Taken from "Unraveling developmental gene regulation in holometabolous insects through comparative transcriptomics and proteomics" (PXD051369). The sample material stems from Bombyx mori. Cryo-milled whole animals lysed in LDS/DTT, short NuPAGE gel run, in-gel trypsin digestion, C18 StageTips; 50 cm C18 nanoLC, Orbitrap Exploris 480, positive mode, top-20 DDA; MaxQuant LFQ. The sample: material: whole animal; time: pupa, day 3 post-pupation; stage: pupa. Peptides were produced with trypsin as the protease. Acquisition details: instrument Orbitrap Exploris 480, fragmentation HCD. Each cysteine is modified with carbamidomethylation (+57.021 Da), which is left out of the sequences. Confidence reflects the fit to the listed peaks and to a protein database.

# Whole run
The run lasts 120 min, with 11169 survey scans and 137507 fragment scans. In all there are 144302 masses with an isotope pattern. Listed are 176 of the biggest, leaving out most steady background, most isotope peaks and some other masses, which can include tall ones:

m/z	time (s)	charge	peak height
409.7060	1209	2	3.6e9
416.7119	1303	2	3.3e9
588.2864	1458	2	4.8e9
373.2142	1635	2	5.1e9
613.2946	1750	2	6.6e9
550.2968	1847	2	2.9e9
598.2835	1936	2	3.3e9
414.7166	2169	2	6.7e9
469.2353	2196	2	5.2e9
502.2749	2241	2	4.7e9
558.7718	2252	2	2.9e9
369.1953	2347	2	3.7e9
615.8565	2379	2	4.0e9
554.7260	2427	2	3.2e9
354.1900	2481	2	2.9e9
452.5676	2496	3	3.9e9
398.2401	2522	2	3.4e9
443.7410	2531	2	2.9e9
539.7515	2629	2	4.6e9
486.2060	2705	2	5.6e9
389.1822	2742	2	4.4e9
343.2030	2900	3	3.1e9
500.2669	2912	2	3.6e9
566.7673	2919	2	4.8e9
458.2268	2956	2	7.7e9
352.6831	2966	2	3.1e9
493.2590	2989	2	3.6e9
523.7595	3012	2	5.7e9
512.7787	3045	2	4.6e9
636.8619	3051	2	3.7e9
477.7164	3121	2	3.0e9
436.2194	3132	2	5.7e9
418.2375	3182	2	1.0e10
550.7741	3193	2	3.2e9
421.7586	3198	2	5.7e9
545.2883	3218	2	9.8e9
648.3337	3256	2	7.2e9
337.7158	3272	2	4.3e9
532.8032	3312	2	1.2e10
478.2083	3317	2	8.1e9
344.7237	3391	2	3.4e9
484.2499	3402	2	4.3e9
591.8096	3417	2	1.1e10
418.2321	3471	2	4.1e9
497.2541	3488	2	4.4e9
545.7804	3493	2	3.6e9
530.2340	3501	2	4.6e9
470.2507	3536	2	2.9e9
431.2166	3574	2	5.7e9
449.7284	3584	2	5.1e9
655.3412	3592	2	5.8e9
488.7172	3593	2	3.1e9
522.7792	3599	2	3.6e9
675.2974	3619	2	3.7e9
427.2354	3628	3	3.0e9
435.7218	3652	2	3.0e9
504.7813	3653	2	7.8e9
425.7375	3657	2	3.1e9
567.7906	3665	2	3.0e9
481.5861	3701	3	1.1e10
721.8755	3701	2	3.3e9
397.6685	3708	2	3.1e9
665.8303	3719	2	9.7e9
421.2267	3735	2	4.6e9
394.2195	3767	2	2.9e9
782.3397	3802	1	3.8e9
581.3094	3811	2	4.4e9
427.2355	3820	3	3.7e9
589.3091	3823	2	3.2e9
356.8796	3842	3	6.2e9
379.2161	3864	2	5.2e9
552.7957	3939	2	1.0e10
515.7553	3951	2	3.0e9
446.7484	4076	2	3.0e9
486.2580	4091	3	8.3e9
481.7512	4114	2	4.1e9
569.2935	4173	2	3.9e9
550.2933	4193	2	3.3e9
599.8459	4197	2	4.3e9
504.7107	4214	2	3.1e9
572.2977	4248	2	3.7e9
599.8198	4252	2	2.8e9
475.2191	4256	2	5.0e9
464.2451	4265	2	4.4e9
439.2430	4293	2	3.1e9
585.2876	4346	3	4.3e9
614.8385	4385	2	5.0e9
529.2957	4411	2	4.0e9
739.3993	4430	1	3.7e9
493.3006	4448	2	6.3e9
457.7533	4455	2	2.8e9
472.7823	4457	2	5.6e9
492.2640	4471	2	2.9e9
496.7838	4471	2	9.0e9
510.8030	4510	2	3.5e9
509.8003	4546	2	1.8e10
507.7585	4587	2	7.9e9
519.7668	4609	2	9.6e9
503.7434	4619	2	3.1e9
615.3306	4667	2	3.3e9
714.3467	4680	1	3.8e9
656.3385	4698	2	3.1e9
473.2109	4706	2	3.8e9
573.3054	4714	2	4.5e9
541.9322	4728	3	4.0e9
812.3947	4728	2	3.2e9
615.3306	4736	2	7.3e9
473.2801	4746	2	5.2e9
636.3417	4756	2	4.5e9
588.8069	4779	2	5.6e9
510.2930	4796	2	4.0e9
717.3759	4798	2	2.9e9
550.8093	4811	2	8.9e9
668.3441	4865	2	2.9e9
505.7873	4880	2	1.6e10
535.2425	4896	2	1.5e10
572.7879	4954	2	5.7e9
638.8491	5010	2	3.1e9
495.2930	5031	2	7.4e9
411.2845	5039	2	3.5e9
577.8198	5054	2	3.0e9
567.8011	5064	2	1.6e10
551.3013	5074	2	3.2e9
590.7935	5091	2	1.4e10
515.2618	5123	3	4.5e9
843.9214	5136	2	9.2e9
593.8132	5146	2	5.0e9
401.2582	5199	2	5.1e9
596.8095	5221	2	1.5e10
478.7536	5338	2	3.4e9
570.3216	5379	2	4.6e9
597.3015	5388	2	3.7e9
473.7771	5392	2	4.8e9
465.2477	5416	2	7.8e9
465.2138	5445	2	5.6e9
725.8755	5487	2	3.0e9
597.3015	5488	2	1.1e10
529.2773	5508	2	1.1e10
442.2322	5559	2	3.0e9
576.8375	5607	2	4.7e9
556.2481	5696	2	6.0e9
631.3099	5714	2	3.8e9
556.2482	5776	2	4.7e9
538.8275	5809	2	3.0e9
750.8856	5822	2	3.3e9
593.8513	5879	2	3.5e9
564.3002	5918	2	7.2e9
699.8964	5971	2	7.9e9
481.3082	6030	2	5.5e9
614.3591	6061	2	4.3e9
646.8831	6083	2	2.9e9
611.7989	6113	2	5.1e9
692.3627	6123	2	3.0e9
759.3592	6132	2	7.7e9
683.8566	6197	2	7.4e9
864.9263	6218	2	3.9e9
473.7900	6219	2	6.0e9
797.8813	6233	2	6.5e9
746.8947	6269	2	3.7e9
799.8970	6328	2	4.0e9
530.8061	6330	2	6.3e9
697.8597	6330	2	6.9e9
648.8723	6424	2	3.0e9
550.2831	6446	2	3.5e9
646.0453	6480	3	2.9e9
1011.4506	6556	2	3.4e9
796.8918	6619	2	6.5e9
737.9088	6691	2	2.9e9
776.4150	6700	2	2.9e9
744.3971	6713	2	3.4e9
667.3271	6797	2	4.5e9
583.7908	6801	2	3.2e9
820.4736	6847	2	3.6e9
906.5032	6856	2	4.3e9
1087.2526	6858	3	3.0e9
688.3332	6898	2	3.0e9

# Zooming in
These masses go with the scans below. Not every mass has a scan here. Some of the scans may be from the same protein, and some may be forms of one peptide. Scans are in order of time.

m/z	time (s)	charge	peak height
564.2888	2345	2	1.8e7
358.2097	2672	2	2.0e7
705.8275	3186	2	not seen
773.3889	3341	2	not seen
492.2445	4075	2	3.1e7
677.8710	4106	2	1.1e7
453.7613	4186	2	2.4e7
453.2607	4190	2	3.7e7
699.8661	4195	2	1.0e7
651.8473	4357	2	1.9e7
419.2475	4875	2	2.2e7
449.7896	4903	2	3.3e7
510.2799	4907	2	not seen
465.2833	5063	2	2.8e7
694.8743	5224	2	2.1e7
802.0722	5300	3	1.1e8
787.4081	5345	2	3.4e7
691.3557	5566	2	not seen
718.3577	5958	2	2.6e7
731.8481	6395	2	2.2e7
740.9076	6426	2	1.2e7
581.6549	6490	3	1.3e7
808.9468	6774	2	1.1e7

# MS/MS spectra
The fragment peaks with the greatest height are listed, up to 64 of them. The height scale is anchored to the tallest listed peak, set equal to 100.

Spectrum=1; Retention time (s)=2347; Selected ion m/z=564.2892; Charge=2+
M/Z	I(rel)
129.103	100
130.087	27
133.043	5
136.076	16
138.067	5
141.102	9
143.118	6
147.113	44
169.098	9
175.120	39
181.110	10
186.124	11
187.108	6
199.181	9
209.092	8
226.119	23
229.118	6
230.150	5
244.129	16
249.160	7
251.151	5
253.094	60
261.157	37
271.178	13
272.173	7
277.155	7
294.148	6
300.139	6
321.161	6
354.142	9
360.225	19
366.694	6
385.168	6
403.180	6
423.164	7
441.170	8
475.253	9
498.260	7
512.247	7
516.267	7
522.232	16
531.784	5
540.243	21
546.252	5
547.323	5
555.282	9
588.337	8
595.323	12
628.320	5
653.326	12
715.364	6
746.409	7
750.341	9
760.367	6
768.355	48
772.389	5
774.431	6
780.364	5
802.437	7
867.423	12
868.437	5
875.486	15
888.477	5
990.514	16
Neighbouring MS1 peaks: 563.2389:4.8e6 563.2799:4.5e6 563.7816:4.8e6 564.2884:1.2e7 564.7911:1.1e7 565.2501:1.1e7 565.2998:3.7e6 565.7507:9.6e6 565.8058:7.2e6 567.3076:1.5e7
Ion assignments: 147.113 y1+, 261.157 y2+, 360.225 y3+, 475.253 y4+, 588.337 y5+, 774.431 y7+, 875.486 y8+, 990.514 y9+, 253.094 b2+, 354.142 b3+, 441.170 b4+, 540.243 b5+, 653.326 b6+, 768.355 b7+, 867.423 b8+, 129.103 y1-H2O+, 130.087 y1-NH3+, 244.129 y2-NH3+, 423.164 b4-H2O+, 522.232 b5-H2O+, 750.341 b7-H2O+, 512.247 a5+, 555.282 prec-H2O++, 169.098 internal SV-H2O, 187.108 internal SV, 229.118 internal LD
Best match: HDTSVLDVNK
ID confidence: firm
Protein: Uncharacterized protein (A0A8R2M6T6)

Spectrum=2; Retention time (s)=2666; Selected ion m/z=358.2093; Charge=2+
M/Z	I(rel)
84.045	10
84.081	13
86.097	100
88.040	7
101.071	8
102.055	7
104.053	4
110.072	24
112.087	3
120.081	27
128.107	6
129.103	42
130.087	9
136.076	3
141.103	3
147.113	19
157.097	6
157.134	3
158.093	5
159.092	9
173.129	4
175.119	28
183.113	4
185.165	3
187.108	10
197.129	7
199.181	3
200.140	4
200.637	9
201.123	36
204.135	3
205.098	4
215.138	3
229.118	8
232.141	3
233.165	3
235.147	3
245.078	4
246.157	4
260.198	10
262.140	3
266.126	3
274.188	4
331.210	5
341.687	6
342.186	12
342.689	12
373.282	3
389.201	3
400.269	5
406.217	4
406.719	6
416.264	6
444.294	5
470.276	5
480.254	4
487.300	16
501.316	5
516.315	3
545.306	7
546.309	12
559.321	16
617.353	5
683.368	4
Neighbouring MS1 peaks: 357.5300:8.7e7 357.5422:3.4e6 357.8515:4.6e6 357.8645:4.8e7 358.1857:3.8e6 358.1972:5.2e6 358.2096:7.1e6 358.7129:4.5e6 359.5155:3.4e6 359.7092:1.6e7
Ion assignments: 175.119 y1+, 232.141 y2+, 331.210 y3+, 444.294 y4+, 559.321 y5+, 157.097 b2+, 158.093 y1-NH3+, 129.103 a2+, 86.097 imm L/I, 88.040 imm D, 112.087 imm R-NH3
Best match: GVDLVGR
ID confidence: fair
Protein: Uncharacterized protein (A0A8R2M6T6), if the peptide is right

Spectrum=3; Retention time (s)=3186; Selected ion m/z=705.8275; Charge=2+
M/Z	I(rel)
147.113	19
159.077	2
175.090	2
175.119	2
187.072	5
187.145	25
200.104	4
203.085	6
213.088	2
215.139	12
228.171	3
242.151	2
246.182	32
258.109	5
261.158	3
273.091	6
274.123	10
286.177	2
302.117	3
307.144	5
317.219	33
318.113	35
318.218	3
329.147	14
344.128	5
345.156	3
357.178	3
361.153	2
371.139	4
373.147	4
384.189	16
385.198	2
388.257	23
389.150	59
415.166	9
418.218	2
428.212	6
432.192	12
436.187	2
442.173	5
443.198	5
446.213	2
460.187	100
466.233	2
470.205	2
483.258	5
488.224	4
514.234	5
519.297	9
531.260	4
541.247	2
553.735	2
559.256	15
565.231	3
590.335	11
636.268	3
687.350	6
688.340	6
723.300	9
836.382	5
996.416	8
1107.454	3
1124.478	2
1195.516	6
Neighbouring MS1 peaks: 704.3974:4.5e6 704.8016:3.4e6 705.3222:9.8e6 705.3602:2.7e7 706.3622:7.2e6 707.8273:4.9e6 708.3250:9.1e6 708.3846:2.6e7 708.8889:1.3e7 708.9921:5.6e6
Ion assignments: 147.113 y1+, 307.144 y2+, 436.187 y3+, 565.231 y4+, 636.268 y5+, 723.300 y6+, 836.382 y7+, 996.416 y8+, 1124.478 y9+, 1195.516 y10+, 215.139 b2+, 286.177 b3+, 687.350 b6+, 1107.454 y9-NH3+, 553.735 y9-H2O++, 187.145 a2+
Best match: TLAQCLSAEECK at M+1
ID confidence: firm
Protein: Uncharacterized protein (A0A8R2M6T6)

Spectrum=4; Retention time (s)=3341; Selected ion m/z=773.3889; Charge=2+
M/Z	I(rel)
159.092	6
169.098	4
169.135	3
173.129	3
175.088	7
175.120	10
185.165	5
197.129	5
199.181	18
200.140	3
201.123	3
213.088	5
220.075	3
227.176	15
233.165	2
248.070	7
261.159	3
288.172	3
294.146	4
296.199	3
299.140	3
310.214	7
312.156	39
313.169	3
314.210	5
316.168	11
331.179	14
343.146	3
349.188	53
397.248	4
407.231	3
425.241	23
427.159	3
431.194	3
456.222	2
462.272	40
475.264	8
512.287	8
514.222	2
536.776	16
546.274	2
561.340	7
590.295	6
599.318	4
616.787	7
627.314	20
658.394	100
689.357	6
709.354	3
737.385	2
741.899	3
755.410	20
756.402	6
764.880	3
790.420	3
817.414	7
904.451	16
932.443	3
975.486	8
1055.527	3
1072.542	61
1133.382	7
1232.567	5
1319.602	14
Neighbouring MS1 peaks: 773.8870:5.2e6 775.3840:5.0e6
Ion assignments: 175.120 y1+, 475.264 y4+, 590.295 y5+, 689.357 y6+, 817.414 y7+, 904.451 y8+, 975.486 y9+, 1072.542 y10+, 536.776 y10++, 1232.567 y11+, 616.787 y11++, 1319.602 y12+, 227.176 b2+, 314.210 b3+, 1055.527 y10-NH3+, 296.199 b3-H2O+, 456.222 b4-H2O+, 199.181 a2+, 764.880 prec-NH3++
Best match: LLSCPASQVDSNVR
ID confidence: firm
Protein: Uncharacterized protein (A0A8R2M6T6)

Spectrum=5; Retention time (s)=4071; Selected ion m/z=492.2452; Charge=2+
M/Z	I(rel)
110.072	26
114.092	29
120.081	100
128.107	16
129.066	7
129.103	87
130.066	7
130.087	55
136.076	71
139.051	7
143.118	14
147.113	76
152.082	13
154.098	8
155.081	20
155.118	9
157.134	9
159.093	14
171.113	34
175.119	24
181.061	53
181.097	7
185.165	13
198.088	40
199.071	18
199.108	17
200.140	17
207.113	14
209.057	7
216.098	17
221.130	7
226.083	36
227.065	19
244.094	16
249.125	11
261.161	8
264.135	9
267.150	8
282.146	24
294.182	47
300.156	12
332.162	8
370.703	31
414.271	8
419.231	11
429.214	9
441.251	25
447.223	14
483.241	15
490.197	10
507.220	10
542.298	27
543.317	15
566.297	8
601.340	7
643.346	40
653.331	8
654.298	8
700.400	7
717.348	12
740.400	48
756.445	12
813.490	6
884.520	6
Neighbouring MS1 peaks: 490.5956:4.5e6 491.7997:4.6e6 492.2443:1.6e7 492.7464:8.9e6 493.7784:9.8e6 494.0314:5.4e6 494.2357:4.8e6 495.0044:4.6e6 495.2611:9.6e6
Ion assignments: 147.113 y1+, 294.182 y2+, 441.251 y3+, 542.298 y4+, 643.346 y5+, 740.400 y6+, 370.703 y6++, 244.094 b2+, 129.103 y1-H2O+, 130.087 y1-NH3+, 226.083 b2-H2O+, 227.065 b2-NH3+, 216.098 a2+, 483.241 prec-H2O++, 171.113 internal PT-CO, 181.097 internal PT-H2O, 199.108 internal PT, 221.130 internal TF-CO, 249.125 internal TF, 282.146 internal PTT-H2O, 300.156 internal PTT, 447.223 internal PTTF, 120.081 imm F
Best match: QDPTTFFK
ID confidence: firm
Protein: Uncharacterized protein (A0A8R2M6T6)

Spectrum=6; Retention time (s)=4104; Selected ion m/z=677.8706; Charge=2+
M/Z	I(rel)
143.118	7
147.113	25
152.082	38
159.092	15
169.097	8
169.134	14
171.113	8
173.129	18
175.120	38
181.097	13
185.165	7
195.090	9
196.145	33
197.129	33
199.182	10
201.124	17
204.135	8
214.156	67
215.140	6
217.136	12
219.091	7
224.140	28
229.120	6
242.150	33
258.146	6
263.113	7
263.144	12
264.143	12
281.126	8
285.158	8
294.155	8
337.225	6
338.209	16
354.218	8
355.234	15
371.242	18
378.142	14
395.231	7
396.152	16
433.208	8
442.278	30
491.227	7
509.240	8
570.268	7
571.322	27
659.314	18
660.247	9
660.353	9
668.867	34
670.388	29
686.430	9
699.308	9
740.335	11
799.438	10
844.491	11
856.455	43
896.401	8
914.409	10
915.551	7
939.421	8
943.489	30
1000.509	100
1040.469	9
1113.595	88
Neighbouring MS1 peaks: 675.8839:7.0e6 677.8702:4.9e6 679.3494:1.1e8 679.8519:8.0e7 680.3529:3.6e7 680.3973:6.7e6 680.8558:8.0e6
Ion assignments: 175.120 y1+, 371.242 y3+, 442.278 y4+, 571.322 y5+, 670.388 y6+, 799.438 y7+, 856.455 y8+, 943.489 y9+, 1000.509 y10+, 1113.595 y11+, 242.150 b2+, 355.234 b3+, 354.218 y3-NH3+, 224.140 b2-H2O+, 337.225 b3-H2O+, 338.209 b3-NH3+, 395.231 b4-NH3+, 214.156 a2+, 668.867 prec-H2O++, 143.118 internal LG-CO, 169.097 internal AP, 169.134 internal PV-CO, 171.113 internal LG, 197.129 internal PV, 201.124 internal EV-CO, 229.120 internal EV, 258.146 internal LGS
Best match: QLLGSGEVEAPVR
ID confidence: firm
Protein: a variant or close relative of Uncharacterized protein (A0A8R2M6T6)

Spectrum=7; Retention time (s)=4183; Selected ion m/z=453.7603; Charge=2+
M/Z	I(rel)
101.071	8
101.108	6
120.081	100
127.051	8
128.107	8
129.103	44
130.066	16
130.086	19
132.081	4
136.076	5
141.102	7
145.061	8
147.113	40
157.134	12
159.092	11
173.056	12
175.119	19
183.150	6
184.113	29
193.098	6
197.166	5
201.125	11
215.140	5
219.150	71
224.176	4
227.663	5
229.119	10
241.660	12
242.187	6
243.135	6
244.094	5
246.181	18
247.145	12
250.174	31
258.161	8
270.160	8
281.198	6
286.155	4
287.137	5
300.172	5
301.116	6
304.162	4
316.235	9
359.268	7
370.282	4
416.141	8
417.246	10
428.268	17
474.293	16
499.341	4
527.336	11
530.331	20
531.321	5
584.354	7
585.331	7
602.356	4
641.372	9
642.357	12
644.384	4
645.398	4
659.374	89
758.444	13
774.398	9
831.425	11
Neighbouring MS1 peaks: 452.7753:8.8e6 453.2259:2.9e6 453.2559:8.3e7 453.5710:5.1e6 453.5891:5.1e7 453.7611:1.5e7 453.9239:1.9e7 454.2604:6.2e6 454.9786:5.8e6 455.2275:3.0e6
Ion assignments: 175.119 y1+, 304.162 y2+, 417.246 y3+, 530.331 y4+, 659.374 y5+, 758.444 y6+, 247.145 b2+, 602.356 b5+, 286.155 y2-H2O+, 287.137 y2-NH3+, 219.150 a2+, 201.125 internal VE-CO, 215.140 internal EL-CO, 229.119 internal VE, 243.135 internal EL, 120.081 imm F
Best match: FVELIER at M+1
ID confidence: firm
Protein: Uncharacterized protein (A0A8R2M6T6)

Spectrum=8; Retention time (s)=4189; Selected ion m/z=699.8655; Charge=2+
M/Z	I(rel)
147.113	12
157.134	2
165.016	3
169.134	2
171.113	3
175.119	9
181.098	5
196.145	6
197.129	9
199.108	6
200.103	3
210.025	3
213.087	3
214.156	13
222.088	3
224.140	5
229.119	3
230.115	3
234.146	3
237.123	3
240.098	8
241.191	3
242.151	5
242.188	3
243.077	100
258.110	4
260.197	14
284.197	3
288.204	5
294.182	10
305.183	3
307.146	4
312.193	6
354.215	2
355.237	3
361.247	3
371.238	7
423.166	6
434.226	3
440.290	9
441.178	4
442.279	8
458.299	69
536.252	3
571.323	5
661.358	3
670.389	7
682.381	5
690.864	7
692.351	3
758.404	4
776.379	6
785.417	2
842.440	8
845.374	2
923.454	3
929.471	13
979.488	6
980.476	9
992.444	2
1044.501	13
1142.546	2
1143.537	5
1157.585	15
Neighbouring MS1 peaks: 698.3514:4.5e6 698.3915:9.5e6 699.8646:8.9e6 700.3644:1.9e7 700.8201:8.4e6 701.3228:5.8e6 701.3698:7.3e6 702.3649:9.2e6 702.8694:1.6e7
Ion assignments: 175.119 y1+, 371.238 y3+, 442.279 y4+, 571.323 y5+, 670.389 y6+, 785.417 y7+, 842.440 y8+, 929.471 y9+, 1044.501 y10+, 1157.585 y11+, 242.151 b2+, 355.237 b3+, 354.215 y3-NH3+, 224.140 b2-H2O+, 214.156 a2+, 690.864 prec-H2O++
Best match: QLLDSGDVEAPVR
ID confidence: firm
Protein: Uncharacterized protein (A0A8R2M6T6)

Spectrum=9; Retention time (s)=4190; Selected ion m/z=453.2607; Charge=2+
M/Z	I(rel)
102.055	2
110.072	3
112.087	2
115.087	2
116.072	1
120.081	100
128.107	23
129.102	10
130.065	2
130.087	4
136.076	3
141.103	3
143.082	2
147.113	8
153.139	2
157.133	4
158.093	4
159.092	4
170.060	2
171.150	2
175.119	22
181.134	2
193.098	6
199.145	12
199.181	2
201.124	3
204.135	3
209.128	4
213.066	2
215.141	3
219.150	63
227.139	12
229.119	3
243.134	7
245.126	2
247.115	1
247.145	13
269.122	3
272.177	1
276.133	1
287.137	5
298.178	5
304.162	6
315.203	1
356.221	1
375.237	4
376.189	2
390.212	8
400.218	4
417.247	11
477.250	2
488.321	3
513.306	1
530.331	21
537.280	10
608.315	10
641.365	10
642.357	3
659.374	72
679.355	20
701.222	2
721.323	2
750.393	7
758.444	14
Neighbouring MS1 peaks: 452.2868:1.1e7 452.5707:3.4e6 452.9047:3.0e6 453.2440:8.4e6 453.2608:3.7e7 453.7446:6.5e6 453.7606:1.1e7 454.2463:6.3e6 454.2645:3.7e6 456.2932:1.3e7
Ion assignments: 175.119 y1+, 304.162 y2+, 417.247 y3+, 530.331 y4+, 659.374 y5+, 758.444 y6+, 247.145 b2+, 376.189 b3+, 158.093 y1-NH3+, 287.137 y2-NH3+, 400.218 y3-NH3+, 513.306 y4-NH3+, 641.365 y5-H2O+, 219.150 a2+, 201.124 internal VE-CO, 215.141 internal EL-CO, 229.119 internal VE, 243.134 internal EL, 356.221 internal ELI, 102.055 imm E, 112.087 imm R-NH3, 120.081 imm F
Best match: FVELIER
ID confidence: firm
Protein: Uncharacterized protein (A0A8R2M6T6)

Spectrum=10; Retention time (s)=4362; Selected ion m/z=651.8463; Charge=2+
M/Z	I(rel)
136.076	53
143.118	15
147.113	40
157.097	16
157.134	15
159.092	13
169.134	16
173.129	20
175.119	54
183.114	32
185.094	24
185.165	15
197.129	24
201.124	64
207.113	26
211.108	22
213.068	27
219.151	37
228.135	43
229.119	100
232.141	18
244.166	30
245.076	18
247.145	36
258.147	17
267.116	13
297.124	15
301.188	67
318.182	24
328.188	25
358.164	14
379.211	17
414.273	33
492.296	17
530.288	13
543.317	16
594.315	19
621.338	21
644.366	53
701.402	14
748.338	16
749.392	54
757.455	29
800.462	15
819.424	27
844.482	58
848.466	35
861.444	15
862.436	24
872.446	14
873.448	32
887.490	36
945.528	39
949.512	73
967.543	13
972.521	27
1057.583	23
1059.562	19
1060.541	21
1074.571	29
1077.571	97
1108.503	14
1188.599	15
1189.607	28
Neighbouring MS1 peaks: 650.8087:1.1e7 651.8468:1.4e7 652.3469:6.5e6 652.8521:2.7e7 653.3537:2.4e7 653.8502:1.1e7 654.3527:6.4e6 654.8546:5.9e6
Ion assignments: 147.113 y1+, 244.166 y2+, 301.188 y3+, 414.273 y4+, 543.317 y5+, 644.366 y6+, 757.455 y7+, 844.482 y8+, 945.528 y9+, 1074.571 y10+, 1189.607 y11+, 229.119 b2+, 358.164 b3+, 211.108 b2-H2O+, 201.124 a2+
Best match: LDETSLTEIGPK
ID confidence: firm
Protein: Uncharacterized protein (A0A8R2M6T6)

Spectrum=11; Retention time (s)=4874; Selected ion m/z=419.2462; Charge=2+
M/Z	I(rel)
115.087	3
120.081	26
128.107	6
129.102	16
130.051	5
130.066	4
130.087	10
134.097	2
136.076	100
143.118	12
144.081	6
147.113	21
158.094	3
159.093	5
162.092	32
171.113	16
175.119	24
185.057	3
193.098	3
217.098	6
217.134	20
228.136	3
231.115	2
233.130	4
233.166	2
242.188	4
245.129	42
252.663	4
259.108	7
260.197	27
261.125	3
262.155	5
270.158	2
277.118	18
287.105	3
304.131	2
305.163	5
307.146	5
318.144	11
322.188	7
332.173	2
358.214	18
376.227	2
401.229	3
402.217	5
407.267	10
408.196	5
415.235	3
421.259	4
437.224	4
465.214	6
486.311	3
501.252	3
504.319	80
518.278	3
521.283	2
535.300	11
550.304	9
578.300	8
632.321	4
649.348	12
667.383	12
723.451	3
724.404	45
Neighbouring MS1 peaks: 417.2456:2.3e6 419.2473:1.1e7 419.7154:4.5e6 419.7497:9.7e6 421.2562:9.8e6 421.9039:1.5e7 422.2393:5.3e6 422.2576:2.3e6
Ion assignments: 147.113 y1+, 260.197 y2+, 407.267 y3+, 504.319 y4+, 252.663 y4++, 667.383 y5+, 724.404 y6+, 171.113 b2+, 578.300 b5+, 129.102 y1-H2O+, 130.087 y1-NH3+, 242.188 y2-H2O+, 486.311 y4-H2O+, 143.118 a2+, 550.304 a5+, 217.134 internal PF-CO, 233.130 internal YP-CO, 245.129 internal PF, 261.125 internal YP, 318.144 internal GYP, 358.214 internal PFL, 408.196 internal YPF, 465.214 internal GYPF, 120.081 imm F, 136.076 imm Y
Best match: LGYPFLK
ID confidence: good
Protein: Uncharacterized protein (A0A8R2M6T6)

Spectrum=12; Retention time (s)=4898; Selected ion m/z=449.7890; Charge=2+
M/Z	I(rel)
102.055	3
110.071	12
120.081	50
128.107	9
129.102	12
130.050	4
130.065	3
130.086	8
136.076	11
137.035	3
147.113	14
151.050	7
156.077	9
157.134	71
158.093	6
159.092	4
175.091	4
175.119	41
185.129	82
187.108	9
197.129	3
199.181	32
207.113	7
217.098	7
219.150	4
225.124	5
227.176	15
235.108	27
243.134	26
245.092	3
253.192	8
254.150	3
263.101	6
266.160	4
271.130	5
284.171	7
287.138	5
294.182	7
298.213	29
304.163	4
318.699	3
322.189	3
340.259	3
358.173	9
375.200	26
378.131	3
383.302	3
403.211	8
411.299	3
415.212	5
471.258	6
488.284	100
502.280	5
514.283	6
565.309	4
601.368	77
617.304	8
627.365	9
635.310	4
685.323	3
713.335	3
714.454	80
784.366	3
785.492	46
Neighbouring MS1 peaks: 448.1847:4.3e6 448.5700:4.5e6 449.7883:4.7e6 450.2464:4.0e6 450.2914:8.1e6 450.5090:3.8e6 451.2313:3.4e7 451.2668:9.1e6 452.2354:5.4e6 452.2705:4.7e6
Ion assignments: 175.119 y1+, 304.163 y2+, 375.200 y3+, 488.284 y4+, 601.368 y5+, 714.454 y6+, 785.492 y7+, 185.129 b2+, 298.213 b3+, 411.299 b4+, 158.093 y1-NH3+, 287.138 y2-NH3+, 358.173 y3-NH3+, 471.258 y4-NH3+, 157.134 a2+, 383.302 a4+, 199.181 internal LI-CO, 227.176 internal LI, 340.259 internal LIL, 102.055 imm E
Best match: LALILAER
ID confidence: firm
Protein: Uncharacterized protein (A0A8R2M6T6)

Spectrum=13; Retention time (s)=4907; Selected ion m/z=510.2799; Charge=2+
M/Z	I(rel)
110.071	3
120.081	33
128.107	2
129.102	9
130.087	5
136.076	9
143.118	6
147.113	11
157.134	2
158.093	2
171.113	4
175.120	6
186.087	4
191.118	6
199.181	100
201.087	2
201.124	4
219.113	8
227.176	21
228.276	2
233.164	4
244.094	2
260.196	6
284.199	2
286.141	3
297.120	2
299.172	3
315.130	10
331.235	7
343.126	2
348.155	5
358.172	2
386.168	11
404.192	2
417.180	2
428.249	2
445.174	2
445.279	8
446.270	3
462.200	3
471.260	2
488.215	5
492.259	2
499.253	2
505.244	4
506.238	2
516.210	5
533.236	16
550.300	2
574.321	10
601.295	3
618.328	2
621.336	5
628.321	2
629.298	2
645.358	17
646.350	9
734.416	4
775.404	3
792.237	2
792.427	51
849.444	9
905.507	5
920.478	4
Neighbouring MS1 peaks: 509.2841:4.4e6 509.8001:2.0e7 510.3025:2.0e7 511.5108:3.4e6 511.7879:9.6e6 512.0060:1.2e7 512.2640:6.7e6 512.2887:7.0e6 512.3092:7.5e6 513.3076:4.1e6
Ion assignments: 175.120 y1+, 550.300 y4+, 621.336 y5+, 734.416 y6+, 849.444 y7+, 920.478 y8+, 171.113 b2+, 286.141 b3+, 158.093 y1-NH3+, 143.118 a2+, 120.081 imm F
Best match: VADLAEFVR
ID confidence: firm
Protein: Peptidase M3A/M3B catalytic domain-containing protein (101741797, A0A8R2G8E9)
Probable second peptide in the scan: LIFAENAIK/2 at m/z 509.80, with 147.113 y1+, 227.176 b2+, 260.196 y2+, 331.235 y3+, 445.279 b4+, 574.321 b5+, 645.358 y6+, 792.427 y7+, 905.507 y8+

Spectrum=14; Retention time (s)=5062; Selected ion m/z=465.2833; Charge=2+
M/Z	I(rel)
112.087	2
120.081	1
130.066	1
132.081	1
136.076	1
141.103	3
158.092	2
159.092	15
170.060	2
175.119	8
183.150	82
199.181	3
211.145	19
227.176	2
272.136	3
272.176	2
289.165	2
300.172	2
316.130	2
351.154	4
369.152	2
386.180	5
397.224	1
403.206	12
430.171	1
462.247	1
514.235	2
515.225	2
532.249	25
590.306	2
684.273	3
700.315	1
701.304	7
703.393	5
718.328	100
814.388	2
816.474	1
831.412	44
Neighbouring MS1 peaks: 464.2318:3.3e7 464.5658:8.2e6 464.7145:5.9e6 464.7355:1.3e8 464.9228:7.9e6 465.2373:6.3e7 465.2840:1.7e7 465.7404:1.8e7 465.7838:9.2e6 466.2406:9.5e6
Ion assignments: 175.119 y1+, 462.247 y3+, 590.306 y4+, 703.393 y5+, 816.474 y6+, 227.176 b2+, 158.092 y1-NH3+, 199.181 a2+, 112.087 imm R-NH3, 159.092 imm W
Best match: LLLQWTR
ID confidence: good
Protein: a variant or close relative of Uncharacterized protein (A0A8R2M6T6)

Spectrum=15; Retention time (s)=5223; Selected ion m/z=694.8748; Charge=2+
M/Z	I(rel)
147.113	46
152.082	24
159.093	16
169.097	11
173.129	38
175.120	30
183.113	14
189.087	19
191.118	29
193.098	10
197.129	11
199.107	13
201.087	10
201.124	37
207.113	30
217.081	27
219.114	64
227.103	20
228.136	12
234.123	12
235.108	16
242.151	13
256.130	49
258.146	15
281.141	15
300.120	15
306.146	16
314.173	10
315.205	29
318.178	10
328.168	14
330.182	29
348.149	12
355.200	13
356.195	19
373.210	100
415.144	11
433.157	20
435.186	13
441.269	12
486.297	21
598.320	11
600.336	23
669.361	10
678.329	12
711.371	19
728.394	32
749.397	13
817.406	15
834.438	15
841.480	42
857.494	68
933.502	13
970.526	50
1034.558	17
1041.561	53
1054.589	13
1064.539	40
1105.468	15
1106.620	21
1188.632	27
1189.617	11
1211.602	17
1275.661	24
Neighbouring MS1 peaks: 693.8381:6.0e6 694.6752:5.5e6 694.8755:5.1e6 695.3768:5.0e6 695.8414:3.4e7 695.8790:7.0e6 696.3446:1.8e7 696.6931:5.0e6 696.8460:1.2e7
Ion assignments: 147.113 y1+, 373.210 y3+, 486.297 y4+, 600.336 y5+, 728.394 y6+, 841.480 y7+, 970.526 y8+, 1041.561 y9+, 1188.632 y10+, 1275.661 y11+, 201.124 b2+, 258.146 y2-H2O+, 355.200 y3-H2O+, 711.371 y6-NH3+, 183.113 b2-H2O+, 330.182 b3-H2O+, 173.129 a2+, 306.146 internal SFA, 314.173 internal AEI, 356.195 internal IQN, 435.186 internal SFAE
Best match: ISFAEIQNLPEK
ID confidence: firm
Protein: Uncharacterized protein (A0A8R2M6T6)

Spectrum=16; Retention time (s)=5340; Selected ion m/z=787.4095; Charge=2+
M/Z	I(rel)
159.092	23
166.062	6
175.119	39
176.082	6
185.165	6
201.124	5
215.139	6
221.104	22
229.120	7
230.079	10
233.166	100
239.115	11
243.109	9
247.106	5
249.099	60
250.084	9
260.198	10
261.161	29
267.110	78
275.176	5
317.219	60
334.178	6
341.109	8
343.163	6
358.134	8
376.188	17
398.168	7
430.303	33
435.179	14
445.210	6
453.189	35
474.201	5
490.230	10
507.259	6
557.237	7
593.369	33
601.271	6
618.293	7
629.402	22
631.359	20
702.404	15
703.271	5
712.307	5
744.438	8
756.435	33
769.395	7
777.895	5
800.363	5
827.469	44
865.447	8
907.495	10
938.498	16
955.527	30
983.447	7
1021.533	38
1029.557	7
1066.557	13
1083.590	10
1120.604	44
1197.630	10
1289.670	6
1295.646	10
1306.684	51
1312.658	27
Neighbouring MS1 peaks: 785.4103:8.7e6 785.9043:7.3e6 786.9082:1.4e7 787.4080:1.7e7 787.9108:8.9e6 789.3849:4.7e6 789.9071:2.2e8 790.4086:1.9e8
Ion assignments: 260.198 y2+, 317.219 y3+, 430.303 y4+, 593.369 y5+, 756.435 y6+, 827.469 y7+, 955.527 y8+, 1083.590 y9+, 1197.630 y10+, 1312.658 y11+, 261.161 b2+, 376.188 b3+, 490.230 b4+, 618.293 b5+, 938.498 y8-NH3+, 1066.557 y9-NH3+, 800.363 b7-NH3+, 233.166 a2+, 201.124 internal LD-CO, 229.120 internal LD, 230.079 internal DN, 243.109 internal NQ, 334.178 internal YIG, 343.163 internal LDN, 358.134 internal DNQ
Best match: FLDNQQAYYIGLK at M+1
ID confidence: firm
Protein: Uncharacterized protein (A0A8R2M6T6)

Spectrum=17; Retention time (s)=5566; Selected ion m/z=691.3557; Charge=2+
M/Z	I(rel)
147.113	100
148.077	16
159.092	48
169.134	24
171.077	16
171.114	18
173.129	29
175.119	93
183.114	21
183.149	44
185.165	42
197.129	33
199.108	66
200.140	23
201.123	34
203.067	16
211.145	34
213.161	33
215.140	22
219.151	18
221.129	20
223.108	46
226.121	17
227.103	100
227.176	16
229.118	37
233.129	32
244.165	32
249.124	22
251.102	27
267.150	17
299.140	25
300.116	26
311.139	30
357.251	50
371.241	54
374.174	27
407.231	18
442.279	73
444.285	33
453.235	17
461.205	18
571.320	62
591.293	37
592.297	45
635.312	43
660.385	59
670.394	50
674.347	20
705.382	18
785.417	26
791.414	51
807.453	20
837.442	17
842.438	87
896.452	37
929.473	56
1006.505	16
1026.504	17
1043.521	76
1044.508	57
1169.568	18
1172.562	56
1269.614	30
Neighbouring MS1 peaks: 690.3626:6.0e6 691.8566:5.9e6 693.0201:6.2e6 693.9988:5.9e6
Compared with scan 8, this peptide measures about 17.02 Da lighter. Recurring here: scan 8's y3+, y4+, y5+, y6+, y7+, y8+, y9+ and y10+.
Ion assignments: 175.119 y1+, 371.241 y3+, 442.279 y4+, 571.320 y5+, 670.394 y6+, 785.417 y7+, 842.438 y8+, 929.473 y9+, 1044.508 y10+, 453.235 b4+, 197.129 a2+
Best match: (-17.03)-QLLDSGDVEAPVR
ID confidence: firm
Protein: Uncharacterized protein (A0A8R2M6T6)

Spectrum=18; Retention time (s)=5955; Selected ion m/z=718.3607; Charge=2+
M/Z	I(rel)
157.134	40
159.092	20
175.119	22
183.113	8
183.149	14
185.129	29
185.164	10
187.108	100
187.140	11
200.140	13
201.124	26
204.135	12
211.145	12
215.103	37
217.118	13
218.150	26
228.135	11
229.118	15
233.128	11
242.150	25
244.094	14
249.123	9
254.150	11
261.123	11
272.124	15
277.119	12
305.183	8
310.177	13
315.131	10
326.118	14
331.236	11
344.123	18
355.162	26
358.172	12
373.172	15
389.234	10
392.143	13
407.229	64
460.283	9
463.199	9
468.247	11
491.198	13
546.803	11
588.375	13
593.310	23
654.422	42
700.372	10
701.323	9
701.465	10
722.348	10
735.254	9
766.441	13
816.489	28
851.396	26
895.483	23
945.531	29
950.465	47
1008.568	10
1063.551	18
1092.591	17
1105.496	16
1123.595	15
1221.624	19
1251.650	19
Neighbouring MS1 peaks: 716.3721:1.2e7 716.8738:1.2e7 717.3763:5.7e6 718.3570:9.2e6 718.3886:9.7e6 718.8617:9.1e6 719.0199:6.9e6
Ion assignments: 310.177 y2+, 407.229 y3+, 593.310 y4+, 722.348 y5+, 851.396 y6+, 950.465 y7+, 1063.551 y8+, 1221.624 y10+, 215.103 b2+, 272.124 b3+, 373.172 b4+, 355.162 b4-H2O+, 468.247 b5-H2O+, 187.108 a2+, 159.092 imm W
Best match: DVGTIVEEWPYK
ID confidence: firm
Protein: Uncharacterized protein (A0A8R2M6T6)
Probable second peptide in the scan: LAGADIETYLLEK/2 at m/z 718.39, with 185.129 b2+, 242.150 b3+, 766.441 y6+, 895.483 y7+, 1008.568 y8+, 1123.595 y9+, 1251.650 y11+

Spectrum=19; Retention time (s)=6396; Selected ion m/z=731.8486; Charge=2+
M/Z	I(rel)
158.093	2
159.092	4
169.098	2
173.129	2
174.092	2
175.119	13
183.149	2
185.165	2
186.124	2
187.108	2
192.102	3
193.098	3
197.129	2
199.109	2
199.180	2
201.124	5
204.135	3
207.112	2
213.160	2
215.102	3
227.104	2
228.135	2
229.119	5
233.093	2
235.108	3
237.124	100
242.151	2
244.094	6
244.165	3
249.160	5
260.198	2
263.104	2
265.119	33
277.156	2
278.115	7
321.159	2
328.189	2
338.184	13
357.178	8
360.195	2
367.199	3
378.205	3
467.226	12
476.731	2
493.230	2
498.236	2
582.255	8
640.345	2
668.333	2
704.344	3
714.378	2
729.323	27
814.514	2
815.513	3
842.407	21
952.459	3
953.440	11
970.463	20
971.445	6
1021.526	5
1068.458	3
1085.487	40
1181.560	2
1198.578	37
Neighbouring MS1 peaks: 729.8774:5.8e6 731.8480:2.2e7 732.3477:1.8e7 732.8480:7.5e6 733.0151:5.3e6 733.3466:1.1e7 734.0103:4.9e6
Ion assignments: 175.119 y1+, 338.184 y2+, 467.226 y3+, 582.255 y4+, 729.323 y5+, 842.407 y6+, 970.463 y7+, 1085.487 y8+, 1198.578 y9+, 265.119 b2+, 378.205 b3+, 493.230 b4+, 158.093 y1-NH3+, 321.159 y2-NH3+, 952.459 y7-H2O+, 953.440 y7-NH3+, 476.731 y7-H2O++, 1068.458 y8-NH3+, 1181.560 y9-NH3+, 360.195 b3-H2O+, 237.124 a2+, 201.124 internal LD-CO, 229.119 internal LD, 235.108 internal FD-CO, 242.151 internal QL, 244.094 internal DQ, 249.160 internal YL-CO, 263.104 internal FD, 277.156 internal YL, 357.178 internal LDQ
Best match: TYLDQLFDEYR
ID confidence: firm
Protein: Uncharacterized protein (A0A8R2M6T6)

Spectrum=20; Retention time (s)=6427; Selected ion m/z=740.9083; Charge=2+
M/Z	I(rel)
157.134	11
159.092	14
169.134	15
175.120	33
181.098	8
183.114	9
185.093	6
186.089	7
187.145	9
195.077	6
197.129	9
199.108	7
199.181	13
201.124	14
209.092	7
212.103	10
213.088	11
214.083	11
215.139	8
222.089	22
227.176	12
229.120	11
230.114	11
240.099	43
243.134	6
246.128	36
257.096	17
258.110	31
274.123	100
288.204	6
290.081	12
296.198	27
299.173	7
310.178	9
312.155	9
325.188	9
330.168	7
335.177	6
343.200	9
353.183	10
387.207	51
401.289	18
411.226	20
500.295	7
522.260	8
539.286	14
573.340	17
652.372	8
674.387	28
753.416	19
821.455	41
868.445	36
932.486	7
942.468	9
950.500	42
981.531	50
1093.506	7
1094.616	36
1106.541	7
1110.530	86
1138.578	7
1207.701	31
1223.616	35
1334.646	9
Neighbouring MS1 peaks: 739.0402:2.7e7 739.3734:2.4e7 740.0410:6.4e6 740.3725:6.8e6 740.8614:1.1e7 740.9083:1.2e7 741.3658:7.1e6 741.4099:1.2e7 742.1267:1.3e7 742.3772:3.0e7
Ion assignments: 310.178 y2+, 411.226 y3+, 539.286 y4+, 652.372 y5+, 753.416 y6+, 868.445 y7+, 981.531 y8+, 1094.616 y9+, 1207.701 y10+, 274.123 b2+, 387.207 b3+, 500.295 b4+, 522.260 y4-NH3+, 246.128 a2+, 312.155 internal LDT-H2O, 325.188 internal TLQ-H2O, 330.168 internal LDT, 343.200 internal TLQ
Best match: LCLLLDTLQTYK
ID confidence: firm
Protein: Uncharacterized protein (A0A8R2M6T6)

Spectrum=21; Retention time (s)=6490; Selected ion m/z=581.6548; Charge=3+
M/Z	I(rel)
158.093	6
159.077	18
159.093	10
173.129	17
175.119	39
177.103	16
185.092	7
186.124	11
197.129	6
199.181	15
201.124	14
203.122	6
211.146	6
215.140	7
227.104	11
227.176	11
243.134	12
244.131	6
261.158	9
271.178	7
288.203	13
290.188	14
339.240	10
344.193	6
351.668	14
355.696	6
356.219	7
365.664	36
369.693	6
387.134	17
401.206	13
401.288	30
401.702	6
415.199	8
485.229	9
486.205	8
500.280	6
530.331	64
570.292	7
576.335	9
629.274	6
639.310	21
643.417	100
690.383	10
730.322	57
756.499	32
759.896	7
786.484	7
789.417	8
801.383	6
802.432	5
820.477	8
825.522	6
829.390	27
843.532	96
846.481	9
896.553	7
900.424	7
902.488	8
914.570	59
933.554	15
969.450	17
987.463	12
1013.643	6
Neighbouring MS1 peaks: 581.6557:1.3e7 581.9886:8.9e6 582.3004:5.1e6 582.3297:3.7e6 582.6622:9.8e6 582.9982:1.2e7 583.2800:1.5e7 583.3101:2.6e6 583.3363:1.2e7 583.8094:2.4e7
Ion assignments: 175.119 y1+, 288.203 y2+, 401.288 y3+, 530.331 y4+, 643.417 y5+, 756.499 y6+, 843.532 y7+, 914.570 y8+, 1013.643 y9+, 159.077 b2+, 344.193 b4+, 570.292 b6+, 730.322 b7+, 365.664 b7++, 829.390 b8+, 415.199 b8++, 900.424 b9+, 987.463 b10+, 158.093 y1-NH3+, 271.178 y2-NH3+, 825.522 y7-H2O+, 896.553 y8-H2O+, 969.450 b10-H2O+, 485.229 b10-H2O++, 173.129 internal SL-CO, 186.124 internal GK, 199.181 internal LL-CO, 201.124 internal SL, 215.140 internal LE-CO, 227.104 internal PE, 227.176 internal LL, 243.134 internal LE, 356.219 internal LLE, 387.134 internal PEC, 486.205 internal PECV
Best match: TGGKPECVASLLELLR
ID confidence: firm
Protein: Uncharacterized protein (A0A8R2M6T6)

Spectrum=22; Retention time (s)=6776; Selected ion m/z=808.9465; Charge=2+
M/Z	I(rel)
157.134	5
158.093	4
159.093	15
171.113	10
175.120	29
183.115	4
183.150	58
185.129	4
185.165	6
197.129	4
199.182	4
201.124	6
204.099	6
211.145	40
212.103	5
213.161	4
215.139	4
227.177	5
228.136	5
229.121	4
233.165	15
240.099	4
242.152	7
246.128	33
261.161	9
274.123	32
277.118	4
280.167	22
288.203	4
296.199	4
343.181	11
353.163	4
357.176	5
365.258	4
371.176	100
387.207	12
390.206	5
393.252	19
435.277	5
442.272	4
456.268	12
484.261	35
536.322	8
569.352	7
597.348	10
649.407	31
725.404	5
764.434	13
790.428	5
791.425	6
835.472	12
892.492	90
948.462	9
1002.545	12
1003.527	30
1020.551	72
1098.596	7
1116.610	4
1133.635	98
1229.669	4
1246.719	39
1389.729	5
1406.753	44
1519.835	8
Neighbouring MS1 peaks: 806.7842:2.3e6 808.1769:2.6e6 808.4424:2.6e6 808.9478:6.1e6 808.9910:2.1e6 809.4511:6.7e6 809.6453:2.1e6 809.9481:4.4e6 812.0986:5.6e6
Ion assignments: 175.120 y1+, 288.203 y2+, 435.277 y3+, 536.322 y4+, 649.407 y5+, 764.434 y6+, 835.472 y7+, 892.492 y8+, 1020.551 y9+, 1133.635 y10+, 1246.719 y11+, 1406.753 y12+, 1519.835 y13+, 211.145 b2+, 371.176 b3+, 484.261 b4+, 597.348 b5+, 725.404 b6+, 158.093 y1-NH3+, 1002.545 y9-H2O+, 1003.527 y9-NH3+, 1116.610 y10-NH3+, 1389.729 y12-NH3+, 353.163 b3-H2O+, 183.150 a2+, 343.181 a3+, 456.268 a4+, 569.352 a5+, 197.129 internal LT-H2O, 199.182 internal IL-CO, 201.124 internal DL-CO, 215.139 internal LT, 227.177 internal IL, 229.121 internal DL, 233.165 internal FL-CO, 242.152 internal LQ, 246.128 internal LC-CO, 261.161 internal FL, 274.123 internal LC, 357.176 internal GADL, 387.207 internal LCI
Best match: PLCILQGADLTFLR
ID confidence: firm
Protein: Uncharacterized protein (A0A8R2M6T6)

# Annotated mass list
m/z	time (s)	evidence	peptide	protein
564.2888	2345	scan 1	HDTSVLDVNK	Uncharacterized protein (A0A8R2M6T6)
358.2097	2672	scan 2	GVDLVGR (uncertain)	Uncharacterized protein (A0A8R2M6T6), if the peptide is right
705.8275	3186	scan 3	TLAQCLSAEECK at M+1	Uncharacterized protein (A0A8R2M6T6)
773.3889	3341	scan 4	LLSCPASQVDSNVR	Uncharacterized protein (A0A8R2M6T6)
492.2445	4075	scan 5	QDPTTFFK	Uncharacterized protein (A0A8R2M6T6)
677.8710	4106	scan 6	QLLGSGEVEAPVR	a variant or close relative of Uncharacterized protein (A0A8R2M6T6)
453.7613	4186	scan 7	FVELIER at M+1	Uncharacterized protein (A0A8R2M6T6)
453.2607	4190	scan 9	FVELIER	Uncharacterized protein (A0A8R2M6T6)
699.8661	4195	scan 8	QLLDSGDVEAPVR	Uncharacterized protein (A0A8R2M6T6)
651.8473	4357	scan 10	LDETSLTEIGPK	Uncharacterized protein (A0A8R2M6T6)
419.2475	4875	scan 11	LGYPFLK	Uncharacterized protein (A0A8R2M6T6)
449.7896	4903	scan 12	LALILAER	Uncharacterized protein (A0A8R2M6T6)
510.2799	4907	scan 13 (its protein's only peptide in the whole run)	VADLAEFVR	Peptidase M3A/M3B catalytic domain-containing protein (A0A8R2G8E9) (rests on one peptide)
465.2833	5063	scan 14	LLLQWTR	a variant or close relative of Uncharacterized protein (A0A8R2M6T6)
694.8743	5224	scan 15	ISFAEIQNLPEK	Uncharacterized protein (A0A8R2M6T6)
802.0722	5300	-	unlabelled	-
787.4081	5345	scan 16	FLDNQQAYYIGLK at M+1	Uncharacterized protein (A0A8R2M6T6)
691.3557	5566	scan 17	(-17.03)-QLLDSGDVEAPVR	Uncharacterized protein (A0A8R2M6T6)
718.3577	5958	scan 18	DVGTIVEEWPYK	Uncharacterized protein (A0A8R2M6T6)
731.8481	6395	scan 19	TYLDQLFDEYR	Uncharacterized protein (A0A8R2M6T6)
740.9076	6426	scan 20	LCLLLDTLQTYK	Uncharacterized protein (A0A8R2M6T6)
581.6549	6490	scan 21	TGGKPECVASLLELLR	Uncharacterized protein (A0A8R2M6T6)
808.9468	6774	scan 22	PLCILQGADLTFLR	Uncharacterized protein (A0A8R2M6T6)

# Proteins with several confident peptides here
- Scans 1, 3, 4, 5, 6, 7, 8, 9, 10, 11, 12, 14, 15, 16, 17, 18, 19, 20, 21 and 22: 18 peptides of Uncharacterized protein (A0A8R2M6T6) or of its close relatives. Scan 2 may belong here too.